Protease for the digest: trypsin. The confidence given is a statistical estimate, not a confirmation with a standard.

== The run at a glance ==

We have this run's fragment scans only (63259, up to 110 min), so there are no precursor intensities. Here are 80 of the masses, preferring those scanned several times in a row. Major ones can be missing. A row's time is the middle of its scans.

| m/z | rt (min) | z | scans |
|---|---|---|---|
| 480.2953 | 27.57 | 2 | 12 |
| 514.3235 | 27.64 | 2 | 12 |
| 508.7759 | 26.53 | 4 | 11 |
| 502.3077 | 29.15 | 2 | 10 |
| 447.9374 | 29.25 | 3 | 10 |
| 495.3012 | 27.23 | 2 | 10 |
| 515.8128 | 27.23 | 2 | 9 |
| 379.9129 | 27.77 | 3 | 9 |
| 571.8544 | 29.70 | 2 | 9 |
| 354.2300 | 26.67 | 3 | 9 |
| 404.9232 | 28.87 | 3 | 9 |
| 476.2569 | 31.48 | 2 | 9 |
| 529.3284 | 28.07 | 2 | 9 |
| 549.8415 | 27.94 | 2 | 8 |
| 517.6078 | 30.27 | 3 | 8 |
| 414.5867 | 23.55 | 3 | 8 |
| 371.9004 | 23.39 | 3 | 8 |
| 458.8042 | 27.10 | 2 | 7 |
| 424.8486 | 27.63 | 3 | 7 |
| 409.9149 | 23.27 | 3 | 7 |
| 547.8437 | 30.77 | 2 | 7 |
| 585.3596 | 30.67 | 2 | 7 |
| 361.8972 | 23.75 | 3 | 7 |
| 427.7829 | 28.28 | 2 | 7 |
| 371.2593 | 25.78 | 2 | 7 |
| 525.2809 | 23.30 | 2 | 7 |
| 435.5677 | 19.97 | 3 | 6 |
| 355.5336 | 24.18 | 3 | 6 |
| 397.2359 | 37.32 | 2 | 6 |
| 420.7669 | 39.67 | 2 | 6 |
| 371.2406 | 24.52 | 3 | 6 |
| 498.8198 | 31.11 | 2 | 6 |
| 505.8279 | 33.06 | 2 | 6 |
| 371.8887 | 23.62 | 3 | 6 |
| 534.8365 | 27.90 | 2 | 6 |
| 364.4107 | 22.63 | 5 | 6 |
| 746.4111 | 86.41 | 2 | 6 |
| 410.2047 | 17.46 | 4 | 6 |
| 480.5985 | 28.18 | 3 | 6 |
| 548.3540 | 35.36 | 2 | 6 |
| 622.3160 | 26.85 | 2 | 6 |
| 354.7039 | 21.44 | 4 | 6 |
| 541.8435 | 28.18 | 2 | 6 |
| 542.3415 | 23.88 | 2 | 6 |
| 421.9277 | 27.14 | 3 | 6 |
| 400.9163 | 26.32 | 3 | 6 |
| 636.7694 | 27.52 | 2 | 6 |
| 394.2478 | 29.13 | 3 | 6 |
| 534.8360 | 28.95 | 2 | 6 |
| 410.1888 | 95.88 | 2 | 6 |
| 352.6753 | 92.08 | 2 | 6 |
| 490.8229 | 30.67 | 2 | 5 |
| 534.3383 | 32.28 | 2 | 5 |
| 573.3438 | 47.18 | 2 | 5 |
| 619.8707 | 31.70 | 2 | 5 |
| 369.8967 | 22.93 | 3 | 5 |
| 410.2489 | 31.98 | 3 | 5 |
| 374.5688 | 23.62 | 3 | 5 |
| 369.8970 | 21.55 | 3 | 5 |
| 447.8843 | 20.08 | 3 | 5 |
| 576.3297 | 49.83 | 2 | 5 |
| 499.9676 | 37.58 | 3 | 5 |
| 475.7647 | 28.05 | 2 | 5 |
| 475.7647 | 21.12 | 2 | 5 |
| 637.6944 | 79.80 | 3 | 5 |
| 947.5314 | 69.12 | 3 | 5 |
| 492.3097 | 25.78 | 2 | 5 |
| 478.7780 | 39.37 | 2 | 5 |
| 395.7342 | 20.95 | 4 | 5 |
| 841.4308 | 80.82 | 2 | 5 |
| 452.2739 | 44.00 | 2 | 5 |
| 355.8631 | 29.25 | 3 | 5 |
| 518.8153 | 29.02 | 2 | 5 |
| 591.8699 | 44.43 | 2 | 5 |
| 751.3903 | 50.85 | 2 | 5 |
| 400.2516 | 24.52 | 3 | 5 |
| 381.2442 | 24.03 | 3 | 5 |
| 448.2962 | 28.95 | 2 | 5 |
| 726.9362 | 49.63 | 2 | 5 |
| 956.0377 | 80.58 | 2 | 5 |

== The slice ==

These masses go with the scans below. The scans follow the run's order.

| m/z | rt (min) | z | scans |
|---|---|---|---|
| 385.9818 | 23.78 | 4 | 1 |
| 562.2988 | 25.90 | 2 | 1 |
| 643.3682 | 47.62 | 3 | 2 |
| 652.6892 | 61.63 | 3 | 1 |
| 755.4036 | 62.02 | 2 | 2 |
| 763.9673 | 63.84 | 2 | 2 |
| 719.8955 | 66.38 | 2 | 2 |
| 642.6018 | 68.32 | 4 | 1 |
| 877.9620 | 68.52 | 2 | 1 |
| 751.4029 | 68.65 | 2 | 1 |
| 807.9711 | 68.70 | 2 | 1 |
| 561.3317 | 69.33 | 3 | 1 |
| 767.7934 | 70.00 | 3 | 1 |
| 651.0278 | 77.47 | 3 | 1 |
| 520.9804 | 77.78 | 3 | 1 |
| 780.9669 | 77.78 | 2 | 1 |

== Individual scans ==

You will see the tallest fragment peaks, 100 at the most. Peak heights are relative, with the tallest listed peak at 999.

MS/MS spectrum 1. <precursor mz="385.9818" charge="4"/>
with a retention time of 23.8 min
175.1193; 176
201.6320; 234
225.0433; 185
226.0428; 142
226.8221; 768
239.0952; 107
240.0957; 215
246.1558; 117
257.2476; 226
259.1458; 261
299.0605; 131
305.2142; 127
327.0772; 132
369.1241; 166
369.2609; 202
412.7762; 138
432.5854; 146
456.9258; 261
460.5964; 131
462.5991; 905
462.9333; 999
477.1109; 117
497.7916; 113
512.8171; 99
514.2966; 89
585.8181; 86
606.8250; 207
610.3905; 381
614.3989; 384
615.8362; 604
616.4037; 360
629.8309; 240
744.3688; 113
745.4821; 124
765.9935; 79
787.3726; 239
Peak assignments: 175.1193 -> y1, 246.1558 -> y2, 201.6320 -> y3^2, 259.1458 -> y4^2, 369.2609 -> b1^2, 412.7762 -> b2^2, 512.8171 -> b4^2, 432.5854 -> b6^3, 787.3726 -> y7-17, 305.2142 -> whole tag
Plausible peptides:
- [TMTpro]-K[TMTpro]SAEDRAR (0.95)

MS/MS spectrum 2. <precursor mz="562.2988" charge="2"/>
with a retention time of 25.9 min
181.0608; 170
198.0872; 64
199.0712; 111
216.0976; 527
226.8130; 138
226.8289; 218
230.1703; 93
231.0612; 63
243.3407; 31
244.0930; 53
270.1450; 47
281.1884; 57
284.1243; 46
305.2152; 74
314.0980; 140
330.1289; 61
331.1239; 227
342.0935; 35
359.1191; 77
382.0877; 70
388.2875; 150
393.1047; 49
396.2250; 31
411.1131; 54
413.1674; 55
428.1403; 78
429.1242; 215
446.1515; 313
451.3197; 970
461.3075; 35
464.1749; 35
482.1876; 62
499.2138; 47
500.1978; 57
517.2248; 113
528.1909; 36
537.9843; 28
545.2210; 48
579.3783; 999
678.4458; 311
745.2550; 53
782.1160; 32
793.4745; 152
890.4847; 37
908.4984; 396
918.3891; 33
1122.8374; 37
Peak assignments: 451.3197 -> y1, 579.3783 -> y2, 678.4458 -> y3, 793.4745 -> y4, 908.4984 -> y5, 216.0976 -> b2, 331.1239 -> b3, 446.1515 -> b4, 545.2210 -> b5, 890.4847 -> y5-18, 198.0872 -> b2-18, 199.0712 -> b2-17, 314.0980 -> b3-17, 428.1403 -> b4-18, 429.1242 -> b4-17, 528.1909 -> b5-17, 517.2248 -> a5, 231.0612 -> internal DD, 244.0930 -> internal QD, 330.1289 -> internal DDV, 359.1191 -> internal QDD, 305.2152 -> whole tag
Plausible peptides:
- SQDDVQK[TMTpro] (0.98)

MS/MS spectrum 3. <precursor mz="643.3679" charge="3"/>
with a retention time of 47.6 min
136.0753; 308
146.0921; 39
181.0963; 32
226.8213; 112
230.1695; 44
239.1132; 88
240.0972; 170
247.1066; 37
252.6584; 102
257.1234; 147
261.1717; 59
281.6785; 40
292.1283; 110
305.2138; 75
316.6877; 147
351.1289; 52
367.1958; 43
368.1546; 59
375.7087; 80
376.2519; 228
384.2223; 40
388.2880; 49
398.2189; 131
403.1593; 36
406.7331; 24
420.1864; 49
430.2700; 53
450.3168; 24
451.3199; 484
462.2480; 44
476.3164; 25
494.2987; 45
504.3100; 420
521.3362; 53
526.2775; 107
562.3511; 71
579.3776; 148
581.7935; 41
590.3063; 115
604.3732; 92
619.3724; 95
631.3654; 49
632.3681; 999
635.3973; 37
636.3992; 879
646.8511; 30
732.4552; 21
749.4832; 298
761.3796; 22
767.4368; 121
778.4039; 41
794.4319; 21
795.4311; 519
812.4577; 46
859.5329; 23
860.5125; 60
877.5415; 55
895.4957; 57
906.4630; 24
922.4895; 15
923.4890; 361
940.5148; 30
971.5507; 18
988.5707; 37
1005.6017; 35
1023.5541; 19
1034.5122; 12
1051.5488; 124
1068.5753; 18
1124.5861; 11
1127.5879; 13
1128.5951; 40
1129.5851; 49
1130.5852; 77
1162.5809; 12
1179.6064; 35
Peak assignments: 451.3199 -> y1, 579.3776 -> y2, 636.3992 -> y3, 749.4832 -> y4, 877.5415 -> y5, 1005.6017 -> y6, 376.2519 -> b1, 504.3100 -> b2, 632.3681 -> b3, 795.4311 -> b4, 923.4890 -> b5, 1051.5488 -> b6, 1179.6064 -> b7, 562.3511 -> y2-17, 281.6785 -> y2-17^2, 619.3724 -> y3-17, 732.4552 -> y4-17, 860.5125 -> y5-17, 988.5707 -> y6-17, 778.4039 -> b4-17, 906.4630 -> b5-17, 1034.5122 -> b6-17, 1162.5809 -> b7-17, 476.3164 -> a2, 604.3732 -> a3, 767.4368 -> a4, 895.4957 -> a5, 1023.5541 -> a6, 257.1234 -> internal QQ, 292.1283 -> internal QY, 420.1864 -> internal QQY, 136.0753 -> immonium Y, 305.2138 -> whole tag
Plausible peptides:
- [TMTpro]-AQQYQQQLGQK[TMTpro] (0.99)

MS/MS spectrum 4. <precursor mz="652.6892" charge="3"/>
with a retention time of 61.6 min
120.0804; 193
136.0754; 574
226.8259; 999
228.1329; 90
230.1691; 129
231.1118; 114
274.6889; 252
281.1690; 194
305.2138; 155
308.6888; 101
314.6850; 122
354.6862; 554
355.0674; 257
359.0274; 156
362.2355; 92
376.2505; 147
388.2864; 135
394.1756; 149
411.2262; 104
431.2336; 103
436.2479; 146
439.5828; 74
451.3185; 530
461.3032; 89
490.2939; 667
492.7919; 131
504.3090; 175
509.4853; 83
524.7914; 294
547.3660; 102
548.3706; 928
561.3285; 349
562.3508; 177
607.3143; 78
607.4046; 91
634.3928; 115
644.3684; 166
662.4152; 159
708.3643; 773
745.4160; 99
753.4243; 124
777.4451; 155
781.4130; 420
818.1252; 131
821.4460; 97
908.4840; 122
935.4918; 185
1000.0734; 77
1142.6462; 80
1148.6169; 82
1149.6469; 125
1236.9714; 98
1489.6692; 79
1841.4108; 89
Peak assignments: 451.3185 -> y1, 548.3706 -> y2, 274.6889 -> y2^2, 662.4152 -> y3, 777.4451 -> y4, 908.4840 -> y5, 376.2505 -> b1, 504.3090 -> b2, 561.3285 -> b3, 708.3643 -> b4, 821.4460 -> b5, 935.4918 -> b6, 644.3684 -> b4-64, 305.2138 -> whole tag
Plausible peptides:
- [TMTpro]-AQGM[Oxidation]INLMDNPK[TMTpro] (0.99)

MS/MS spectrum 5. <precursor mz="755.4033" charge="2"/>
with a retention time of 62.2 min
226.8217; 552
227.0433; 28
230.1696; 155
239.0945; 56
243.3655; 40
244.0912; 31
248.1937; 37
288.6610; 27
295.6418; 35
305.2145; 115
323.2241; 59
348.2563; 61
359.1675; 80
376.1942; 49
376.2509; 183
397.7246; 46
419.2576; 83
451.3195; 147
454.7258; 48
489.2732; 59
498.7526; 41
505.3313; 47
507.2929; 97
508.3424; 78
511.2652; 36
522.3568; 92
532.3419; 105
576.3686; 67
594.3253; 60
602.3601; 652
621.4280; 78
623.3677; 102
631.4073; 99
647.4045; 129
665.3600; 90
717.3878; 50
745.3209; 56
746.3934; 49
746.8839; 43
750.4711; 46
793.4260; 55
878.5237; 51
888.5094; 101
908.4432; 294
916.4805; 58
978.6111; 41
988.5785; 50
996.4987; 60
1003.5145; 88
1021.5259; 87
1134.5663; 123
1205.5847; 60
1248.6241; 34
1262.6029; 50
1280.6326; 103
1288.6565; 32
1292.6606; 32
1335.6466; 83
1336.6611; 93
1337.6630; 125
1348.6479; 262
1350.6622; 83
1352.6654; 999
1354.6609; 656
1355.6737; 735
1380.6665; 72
Peak assignments: 376.1942 -> y3, 489.2732 -> y4, 602.3601 -> y5, 717.3878 -> y6, 916.4805 -> y8, 1003.5145 -> y9, 1134.5663 -> y10, 376.2509 -> b1, 507.2929 -> b2, 594.3253 -> b3, 665.3600 -> b4, 793.4260 -> b5, 908.4432 -> b6, 1021.5259 -> b7, 359.1675 -> y3-17, 348.2563 -> a1, 746.3934 -> precursor-18^2, 746.8839 -> precursor-17^2, 305.2145 -> whole tag
Plausible peptides:
- [TMTpro]-AMSAQDLLNSR (0.99)

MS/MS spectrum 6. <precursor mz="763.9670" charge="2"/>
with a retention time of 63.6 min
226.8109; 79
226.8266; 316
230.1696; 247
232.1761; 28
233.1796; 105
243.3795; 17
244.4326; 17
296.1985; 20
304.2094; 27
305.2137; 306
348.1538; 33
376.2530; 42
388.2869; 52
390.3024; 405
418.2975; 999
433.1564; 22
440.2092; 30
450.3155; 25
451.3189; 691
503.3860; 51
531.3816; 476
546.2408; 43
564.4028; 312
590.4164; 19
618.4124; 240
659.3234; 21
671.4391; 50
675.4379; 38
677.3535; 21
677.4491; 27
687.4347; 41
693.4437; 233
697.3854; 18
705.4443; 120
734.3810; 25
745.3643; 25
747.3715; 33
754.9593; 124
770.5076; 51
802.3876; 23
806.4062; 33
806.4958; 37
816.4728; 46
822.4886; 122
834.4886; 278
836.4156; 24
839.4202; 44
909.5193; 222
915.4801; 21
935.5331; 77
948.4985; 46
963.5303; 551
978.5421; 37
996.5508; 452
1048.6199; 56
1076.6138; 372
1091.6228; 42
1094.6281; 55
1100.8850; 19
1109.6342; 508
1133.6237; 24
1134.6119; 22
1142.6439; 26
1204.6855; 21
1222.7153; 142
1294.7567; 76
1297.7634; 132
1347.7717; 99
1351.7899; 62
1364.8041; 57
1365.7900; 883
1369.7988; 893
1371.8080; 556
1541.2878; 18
Peak assignments: 451.3189 -> y1, 564.4028 -> y2, 693.4437 -> y3, 822.4886 -> y4, 909.5193 -> y5, 996.5508 -> y6, 1109.6342 -> y7, 418.2975 -> b1, 531.3816 -> b2, 618.4124 -> b3, 705.4443 -> b4, 834.4886 -> b5, 963.5303 -> b6, 1076.6138 -> b7, 675.4379 -> y3-18, 978.5421 -> y6-18, 1091.6228 -> y7-18, 687.4347 -> b4-18, 816.4728 -> b5-18, 390.3024 -> a1, 503.3860 -> a2, 590.4164 -> a3, 677.4491 -> a4, 806.4958 -> a5, 935.5331 -> a6, 1048.6199 -> a7, 754.9593 -> precursor-18^2, 433.1564 -> internal SSEE, 305.2137 -> whole tag
Plausible peptides:
- [TMTpro]-IISSEEIK[TMTpro] (0.99)

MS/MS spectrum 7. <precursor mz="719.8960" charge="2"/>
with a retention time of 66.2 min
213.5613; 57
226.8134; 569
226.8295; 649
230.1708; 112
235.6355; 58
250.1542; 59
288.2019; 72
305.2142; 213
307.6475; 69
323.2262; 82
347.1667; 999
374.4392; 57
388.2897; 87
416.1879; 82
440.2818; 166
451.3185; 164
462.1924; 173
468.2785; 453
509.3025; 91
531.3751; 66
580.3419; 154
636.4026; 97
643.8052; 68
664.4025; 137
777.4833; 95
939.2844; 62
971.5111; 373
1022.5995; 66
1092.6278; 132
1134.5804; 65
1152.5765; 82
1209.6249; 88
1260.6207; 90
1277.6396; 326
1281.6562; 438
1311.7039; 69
Peak assignments: 347.1667 -> y3, 462.1924 -> y4, 971.5111 -> y9, 468.2785 -> b1, 664.4025 -> b3, 777.4833 -> b4, 1092.6278 -> b7, 440.2818 -> a1, 636.4026 -> a3, 305.2142 -> whole tag
Plausible peptides:
- [TMTpro]-YPVLLSN[Deamidated]GDR (0.99)

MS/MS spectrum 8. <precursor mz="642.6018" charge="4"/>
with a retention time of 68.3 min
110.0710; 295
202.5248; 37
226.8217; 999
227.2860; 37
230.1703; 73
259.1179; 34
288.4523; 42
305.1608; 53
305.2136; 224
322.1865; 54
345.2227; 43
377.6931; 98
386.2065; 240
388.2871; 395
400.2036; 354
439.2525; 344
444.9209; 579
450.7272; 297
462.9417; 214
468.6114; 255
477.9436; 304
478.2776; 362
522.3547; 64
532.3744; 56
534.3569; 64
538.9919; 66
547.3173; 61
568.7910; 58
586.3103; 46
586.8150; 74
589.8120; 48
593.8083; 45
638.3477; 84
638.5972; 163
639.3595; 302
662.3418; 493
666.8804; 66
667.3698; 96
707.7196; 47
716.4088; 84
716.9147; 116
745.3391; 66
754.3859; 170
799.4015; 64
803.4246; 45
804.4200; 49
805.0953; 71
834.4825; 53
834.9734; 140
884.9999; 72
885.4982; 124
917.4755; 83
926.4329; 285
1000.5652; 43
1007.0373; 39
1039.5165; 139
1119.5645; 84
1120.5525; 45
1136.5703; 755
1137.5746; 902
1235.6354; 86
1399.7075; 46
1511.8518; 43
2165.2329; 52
Peak assignments: 322.1865 -> y2, 639.3595 -> y5, 754.3859 -> y6, 377.6931 -> y6^2, 926.4329 -> y8, 1039.5165 -> y9, 1136.5703 -> y10, 568.7910 -> y10^2, 1235.6354 -> y11, 834.4825 -> y12^2, 884.9999 -> y13^2, 547.3173 -> b2, 662.3418 -> b3, 799.4015 -> b4, 400.2036 -> b4^2, 450.7272 -> b5^2, 666.8804 -> b6^2, 444.9209 -> b6^3, 716.4088 -> b7^2, 477.9436 -> b7^3, 305.1608 -> y2-17, 1511.8518 -> b8-17, 638.3477 -> precursor-17^4, 532.3744 -> internal K[TMTpro]V, 534.3569 -> internal TK[TMTpro], 110.0710 -> immonium H, 305.2136 -> whole tag, 478.2776 -> b7^3 13C, 638.5972 -> precursor-17^4 13C, 716.9147 -> b7^2 13C, 885.4982 -> y13^2 13C, 1137.5746 -> y10 13C
Plausible peptides:
- [TMTpro]-QNDHTK[TMTpro]VPLGDDAFVFR (0.99)

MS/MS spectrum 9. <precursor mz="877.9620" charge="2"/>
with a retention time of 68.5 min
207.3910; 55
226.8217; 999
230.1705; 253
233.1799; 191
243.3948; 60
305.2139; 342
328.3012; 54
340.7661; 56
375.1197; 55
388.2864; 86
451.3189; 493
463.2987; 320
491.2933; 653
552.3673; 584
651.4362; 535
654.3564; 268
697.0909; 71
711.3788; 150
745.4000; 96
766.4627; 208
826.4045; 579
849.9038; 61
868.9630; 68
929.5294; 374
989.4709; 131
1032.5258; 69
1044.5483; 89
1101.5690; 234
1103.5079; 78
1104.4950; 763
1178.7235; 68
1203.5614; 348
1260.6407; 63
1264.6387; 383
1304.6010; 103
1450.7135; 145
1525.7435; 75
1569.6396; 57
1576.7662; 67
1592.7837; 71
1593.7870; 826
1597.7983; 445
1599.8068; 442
Peak assignments: 451.3189 -> y1, 552.3673 -> y2, 651.4362 -> y3, 766.4627 -> y4, 929.5294 -> y5, 1044.5483 -> y6, 1101.5690 -> y7, 1264.6387 -> y8, 491.2933 -> b1, 654.3564 -> b2, 711.3788 -> b3, 826.4045 -> b4, 989.4709 -> b5, 1104.4950 -> b6, 1203.5614 -> b7, 1304.6010 -> b8, 463.2987 -> a1, 868.9630 -> precursor-18^2, 305.2139 -> whole tag
Plausible peptides:
- [TMTpro]-WYGDYDVTK[TMTpro] (0.99)

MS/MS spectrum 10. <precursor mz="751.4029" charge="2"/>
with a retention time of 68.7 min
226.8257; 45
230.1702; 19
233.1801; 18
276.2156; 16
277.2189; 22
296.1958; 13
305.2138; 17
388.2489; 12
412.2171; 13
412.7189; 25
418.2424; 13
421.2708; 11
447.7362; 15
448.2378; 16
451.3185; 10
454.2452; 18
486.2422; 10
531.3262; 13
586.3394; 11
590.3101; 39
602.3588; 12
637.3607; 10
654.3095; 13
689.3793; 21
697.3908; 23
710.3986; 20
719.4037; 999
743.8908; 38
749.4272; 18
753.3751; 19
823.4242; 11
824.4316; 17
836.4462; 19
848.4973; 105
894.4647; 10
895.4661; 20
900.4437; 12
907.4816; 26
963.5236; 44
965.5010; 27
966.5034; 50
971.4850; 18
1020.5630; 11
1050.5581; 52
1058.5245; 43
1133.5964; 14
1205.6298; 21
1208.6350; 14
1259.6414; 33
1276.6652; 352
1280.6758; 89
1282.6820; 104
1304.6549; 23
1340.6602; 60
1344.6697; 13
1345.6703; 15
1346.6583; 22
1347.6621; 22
Peak assignments: 418.2424 -> y4, 531.3262 -> y5, 602.3588 -> y6, 749.4272 -> y7, 848.4973 -> y8, 963.5236 -> y9, 1050.5581 -> y10, 654.3095 -> b3, 753.3751 -> b4, 900.4437 -> b5, 971.4850 -> b6, 590.3101 -> b3-64, 689.3793 -> b4-64, 836.4462 -> b5-64, 907.4816 -> b6-64, 1020.5630 -> b7-64, 719.4037 -> precursor-64^2, 305.2138 -> whole tag
Plausible peptides:
- [TMTpro]-M[Oxidation]SDVFALSVGR (0.90)

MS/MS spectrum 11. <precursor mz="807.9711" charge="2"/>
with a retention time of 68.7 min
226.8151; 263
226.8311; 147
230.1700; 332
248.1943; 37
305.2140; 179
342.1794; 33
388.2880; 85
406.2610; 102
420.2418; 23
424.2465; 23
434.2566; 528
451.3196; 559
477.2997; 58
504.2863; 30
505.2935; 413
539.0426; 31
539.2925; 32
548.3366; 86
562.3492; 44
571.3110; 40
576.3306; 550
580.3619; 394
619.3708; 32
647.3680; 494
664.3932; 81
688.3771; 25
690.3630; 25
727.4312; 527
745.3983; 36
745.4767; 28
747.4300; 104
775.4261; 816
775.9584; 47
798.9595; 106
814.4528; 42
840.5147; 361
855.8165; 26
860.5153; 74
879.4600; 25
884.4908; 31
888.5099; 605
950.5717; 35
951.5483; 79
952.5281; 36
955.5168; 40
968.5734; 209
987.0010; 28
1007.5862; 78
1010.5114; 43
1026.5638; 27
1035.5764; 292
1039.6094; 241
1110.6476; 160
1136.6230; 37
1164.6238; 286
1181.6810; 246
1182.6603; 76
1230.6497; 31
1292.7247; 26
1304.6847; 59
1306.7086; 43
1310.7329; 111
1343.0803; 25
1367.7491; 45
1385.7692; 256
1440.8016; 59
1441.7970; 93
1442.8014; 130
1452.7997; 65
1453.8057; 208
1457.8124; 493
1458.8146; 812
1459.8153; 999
Peak assignments: 451.3196 -> y1, 580.3619 -> y2, 727.4312 -> y3, 840.5147 -> y4, 968.5734 -> y5, 1039.6094 -> y6, 1110.6476 -> y7, 1181.6810 -> y8, 434.2566 -> b1, 505.2935 -> b2, 576.3306 -> b3, 647.3680 -> b4, 775.4261 -> b5, 888.5099 -> b6, 1035.5764 -> b7, 1164.6238 -> b8, 562.3492 -> y2-18, 951.5483 -> y5-17, 406.2610 -> a1, 477.2997 -> a2, 548.3366 -> a3, 619.3708 -> a4, 747.4300 -> a5, 860.5153 -> a6, 1007.5862 -> a7, 1136.6230 -> a8, 798.9595 -> precursor-18^2, 342.1794 -> internal AAAQ, 305.2140 -> whole tag
Plausible peptides:
- [TMTpro]-EAAAQLFEK[TMTpro] (0.99)

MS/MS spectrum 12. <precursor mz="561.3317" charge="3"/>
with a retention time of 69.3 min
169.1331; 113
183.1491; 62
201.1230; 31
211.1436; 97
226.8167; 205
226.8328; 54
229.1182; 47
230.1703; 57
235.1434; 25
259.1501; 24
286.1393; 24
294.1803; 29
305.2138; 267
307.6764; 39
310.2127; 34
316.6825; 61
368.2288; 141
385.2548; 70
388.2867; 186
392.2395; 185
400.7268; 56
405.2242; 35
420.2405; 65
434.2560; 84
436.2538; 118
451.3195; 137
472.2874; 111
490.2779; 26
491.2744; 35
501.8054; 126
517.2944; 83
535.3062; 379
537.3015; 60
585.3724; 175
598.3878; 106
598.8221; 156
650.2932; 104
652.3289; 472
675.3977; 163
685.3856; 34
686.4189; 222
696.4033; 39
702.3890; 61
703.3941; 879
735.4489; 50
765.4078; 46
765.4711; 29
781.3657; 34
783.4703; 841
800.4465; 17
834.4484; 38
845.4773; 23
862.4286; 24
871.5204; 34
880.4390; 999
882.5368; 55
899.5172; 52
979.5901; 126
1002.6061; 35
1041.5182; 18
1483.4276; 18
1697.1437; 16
Peak assignments: 385.2548 -> y3, 472.2874 -> y4, 585.3724 -> y5, 686.4189 -> y6, 783.4703 -> y7, 392.2395 -> y7^2, 882.5368 -> y8, 979.5901 -> y9, 434.2560 -> b1, 535.3062 -> b2, 703.3941 -> b4, 800.4465 -> b5, 899.5172 -> b6, 368.2288 -> y3-17, 517.2944 -> b2-18, 685.3856 -> b4-18, 675.3977 -> a4, 871.5204 -> a6, 183.1491 -> internal PL-28, 201.1230 -> internal LS, 211.1436 -> internal PL, 294.1803 -> internal PVP, 305.2138 -> whole tag
Plausible peptides:
- [TMTpro]-ETPAPVPTLSPLR (0.99)

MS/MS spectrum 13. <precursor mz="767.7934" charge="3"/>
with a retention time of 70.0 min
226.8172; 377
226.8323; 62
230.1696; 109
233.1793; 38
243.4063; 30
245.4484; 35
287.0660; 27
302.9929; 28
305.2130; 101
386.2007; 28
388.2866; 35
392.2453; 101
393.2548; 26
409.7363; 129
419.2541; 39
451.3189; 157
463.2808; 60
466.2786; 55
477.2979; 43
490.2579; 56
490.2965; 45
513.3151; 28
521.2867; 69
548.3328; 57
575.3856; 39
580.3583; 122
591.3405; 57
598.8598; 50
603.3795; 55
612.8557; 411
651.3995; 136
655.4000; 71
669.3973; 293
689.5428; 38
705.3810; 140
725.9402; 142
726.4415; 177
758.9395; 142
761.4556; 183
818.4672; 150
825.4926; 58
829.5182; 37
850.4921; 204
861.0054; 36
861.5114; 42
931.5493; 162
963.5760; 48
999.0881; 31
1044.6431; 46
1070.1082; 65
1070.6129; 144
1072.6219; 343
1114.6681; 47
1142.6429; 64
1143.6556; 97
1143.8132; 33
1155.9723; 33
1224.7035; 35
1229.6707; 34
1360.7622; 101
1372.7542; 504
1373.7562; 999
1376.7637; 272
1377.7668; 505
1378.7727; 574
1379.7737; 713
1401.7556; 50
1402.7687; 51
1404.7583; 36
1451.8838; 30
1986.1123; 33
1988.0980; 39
Peak assignments: 451.3189 -> y1, 580.3583 -> y2, 651.3995 -> y3, 850.4921 -> y5, 963.5760 -> y6, 521.2867 -> b2, 477.2979 -> b3^2, 548.3328 -> b5^2, 1224.7035 -> b6, 612.8557 -> b6^2, 669.3973 -> b7^2, 725.9402 -> b8^2, 761.4556 -> b9^2, 825.4926 -> b10^2, 861.0054 -> b11^2, 575.3856 -> internal K[TMTpro]AA, 305.2130 -> whole tag, 726.4415 -> b8^2 13C, 861.5114 -> b11^2 13C
Plausible peptides:
- [TMTpro]-TDK[TMTpro]AAEIIAQAEK[TMTpro] as its M+1 isotope (0.99)

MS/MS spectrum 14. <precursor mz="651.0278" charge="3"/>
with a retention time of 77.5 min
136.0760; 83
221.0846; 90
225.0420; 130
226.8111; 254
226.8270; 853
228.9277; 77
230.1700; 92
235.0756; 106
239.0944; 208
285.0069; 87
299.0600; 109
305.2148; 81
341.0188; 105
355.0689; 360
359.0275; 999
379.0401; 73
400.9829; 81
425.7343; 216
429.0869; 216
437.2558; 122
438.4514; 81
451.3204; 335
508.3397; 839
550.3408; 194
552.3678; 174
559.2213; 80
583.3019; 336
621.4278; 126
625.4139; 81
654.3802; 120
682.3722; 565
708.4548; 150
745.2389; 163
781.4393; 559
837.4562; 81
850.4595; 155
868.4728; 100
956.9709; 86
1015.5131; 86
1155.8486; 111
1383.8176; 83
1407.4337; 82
Peak assignments: 451.3204 -> y1, 508.3397 -> y2, 621.4278 -> y3, 708.4548 -> y4, 583.3019 -> b2, 682.3722 -> b3, 781.4393 -> b4, 868.4728 -> b5, 1015.5131 -> b6, 850.4595 -> b5-18, 654.3802 -> a3, 136.0760 -> immonium Y, 305.2148 -> whole tag
Plausible peptides:
- [TMTpro]-DYVVSM[Oxidation]LDSLGK[TMTpro] (0.99)

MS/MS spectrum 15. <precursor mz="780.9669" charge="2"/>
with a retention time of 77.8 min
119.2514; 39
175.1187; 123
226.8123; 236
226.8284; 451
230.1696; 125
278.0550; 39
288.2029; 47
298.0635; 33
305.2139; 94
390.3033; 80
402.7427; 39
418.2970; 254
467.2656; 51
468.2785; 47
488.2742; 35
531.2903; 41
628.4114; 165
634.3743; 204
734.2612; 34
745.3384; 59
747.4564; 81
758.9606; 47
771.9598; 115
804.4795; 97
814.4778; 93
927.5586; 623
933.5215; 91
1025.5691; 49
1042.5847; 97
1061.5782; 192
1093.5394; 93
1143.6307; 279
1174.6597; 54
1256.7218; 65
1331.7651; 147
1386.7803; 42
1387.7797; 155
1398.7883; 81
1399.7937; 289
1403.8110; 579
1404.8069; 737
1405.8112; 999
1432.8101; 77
Peak assignments: 175.1187 -> y1, 288.2029 -> y2, 628.4114 -> y5, 814.4778 -> y7, 927.5586 -> y8, 1042.5847 -> y9, 1143.6307 -> y10, 418.2970 -> b1, 634.3743 -> b3, 747.4564 -> b4, 804.4795 -> b5, 933.5215 -> b6, 1061.5782 -> b7, 1174.6597 -> b8, 1025.5691 -> y9-17, 390.3033 -> a1, 771.9598 -> precursor-18^2, 305.2139 -> whole tag
Plausible peptides:
- [TMTpro]-ITDLGEQIVIR (0.99)

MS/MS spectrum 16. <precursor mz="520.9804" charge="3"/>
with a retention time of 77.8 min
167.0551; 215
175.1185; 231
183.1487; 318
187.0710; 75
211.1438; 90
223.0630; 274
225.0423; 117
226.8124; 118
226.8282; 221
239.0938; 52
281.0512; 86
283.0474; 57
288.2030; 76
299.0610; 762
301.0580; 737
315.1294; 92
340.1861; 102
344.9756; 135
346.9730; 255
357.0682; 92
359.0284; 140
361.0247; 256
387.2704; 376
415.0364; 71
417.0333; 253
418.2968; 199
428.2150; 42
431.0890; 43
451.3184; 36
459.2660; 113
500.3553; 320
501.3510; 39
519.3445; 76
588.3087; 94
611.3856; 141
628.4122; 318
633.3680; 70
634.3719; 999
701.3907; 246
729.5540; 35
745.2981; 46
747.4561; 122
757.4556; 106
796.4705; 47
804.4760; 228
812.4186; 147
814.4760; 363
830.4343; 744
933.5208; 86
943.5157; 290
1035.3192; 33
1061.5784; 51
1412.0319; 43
The same neutral mass as scan 15, at another charge and at about the same time. Recurring here: that scan's b4, b5, b6, b7, y1, y2, y5 and y7.
Peak assignments: 175.1185 -> y1, 288.2030 -> y2, 387.2704 -> y3, 500.3553 -> y4, 628.4122 -> y5, 757.4556 -> y6, 814.4760 -> y7, 418.2968 -> b1, 519.3445 -> b2, 634.3719 -> b3, 747.4561 -> b4, 804.4760 -> b5, 933.5208 -> b6, 1061.5784 -> b7, 611.3856 -> y5-17, 796.4705 -> y7-18, 315.1294 -> internal GEQ, 428.2150 -> internal LGEQ
Plausible peptides:
- [TMTpro]-ITDLGEQIVIR (0.99)

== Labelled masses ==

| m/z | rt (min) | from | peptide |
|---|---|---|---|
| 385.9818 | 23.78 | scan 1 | [TMTpro]-K[TMTpro]SAEDRAR |
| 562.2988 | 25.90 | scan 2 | SQDDVQK[TMTpro] |
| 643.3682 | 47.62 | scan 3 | [TMTpro]-AQQYQQQLGQK[TMTpro] |
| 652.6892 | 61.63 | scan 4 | [TMTpro]-AQGM[Oxidation]INLMDNPK[TMTpro] |
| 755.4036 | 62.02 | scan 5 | [TMTpro]-AMSAQDLLNSR |
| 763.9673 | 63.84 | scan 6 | [TMTpro]-IISSEEIK[TMTpro] |
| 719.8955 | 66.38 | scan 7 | [TMTpro]-YPVLLSN[Deamidated]GDR |
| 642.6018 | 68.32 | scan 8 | [TMTpro]-QNDHTK[TMTpro]VPLGDDAFVFR |
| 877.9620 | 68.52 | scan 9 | [TMTpro]-WYGDYDVTK[TMTpro] |
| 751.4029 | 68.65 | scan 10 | [TMTpro]-M[Oxidation]SDVFALSVGR |
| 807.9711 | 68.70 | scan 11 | [TMTpro]-EAAAQLFEK[TMTpro] |
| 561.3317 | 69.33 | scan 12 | [TMTpro]-ETPAPVPTLSPLR |
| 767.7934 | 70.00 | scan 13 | [TMTpro]-TDK[TMTpro]AAEIIAQAEK[TMTpro] as its M+1 isotope |
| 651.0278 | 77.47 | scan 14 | [TMTpro]-DYVVSM[Oxidation]LDSLGK[TMTpro] |
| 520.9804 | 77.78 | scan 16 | [TMTpro]-ITDLGEQIVIR |
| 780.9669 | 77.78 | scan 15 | [TMTpro]-ITDLGEQIVIR |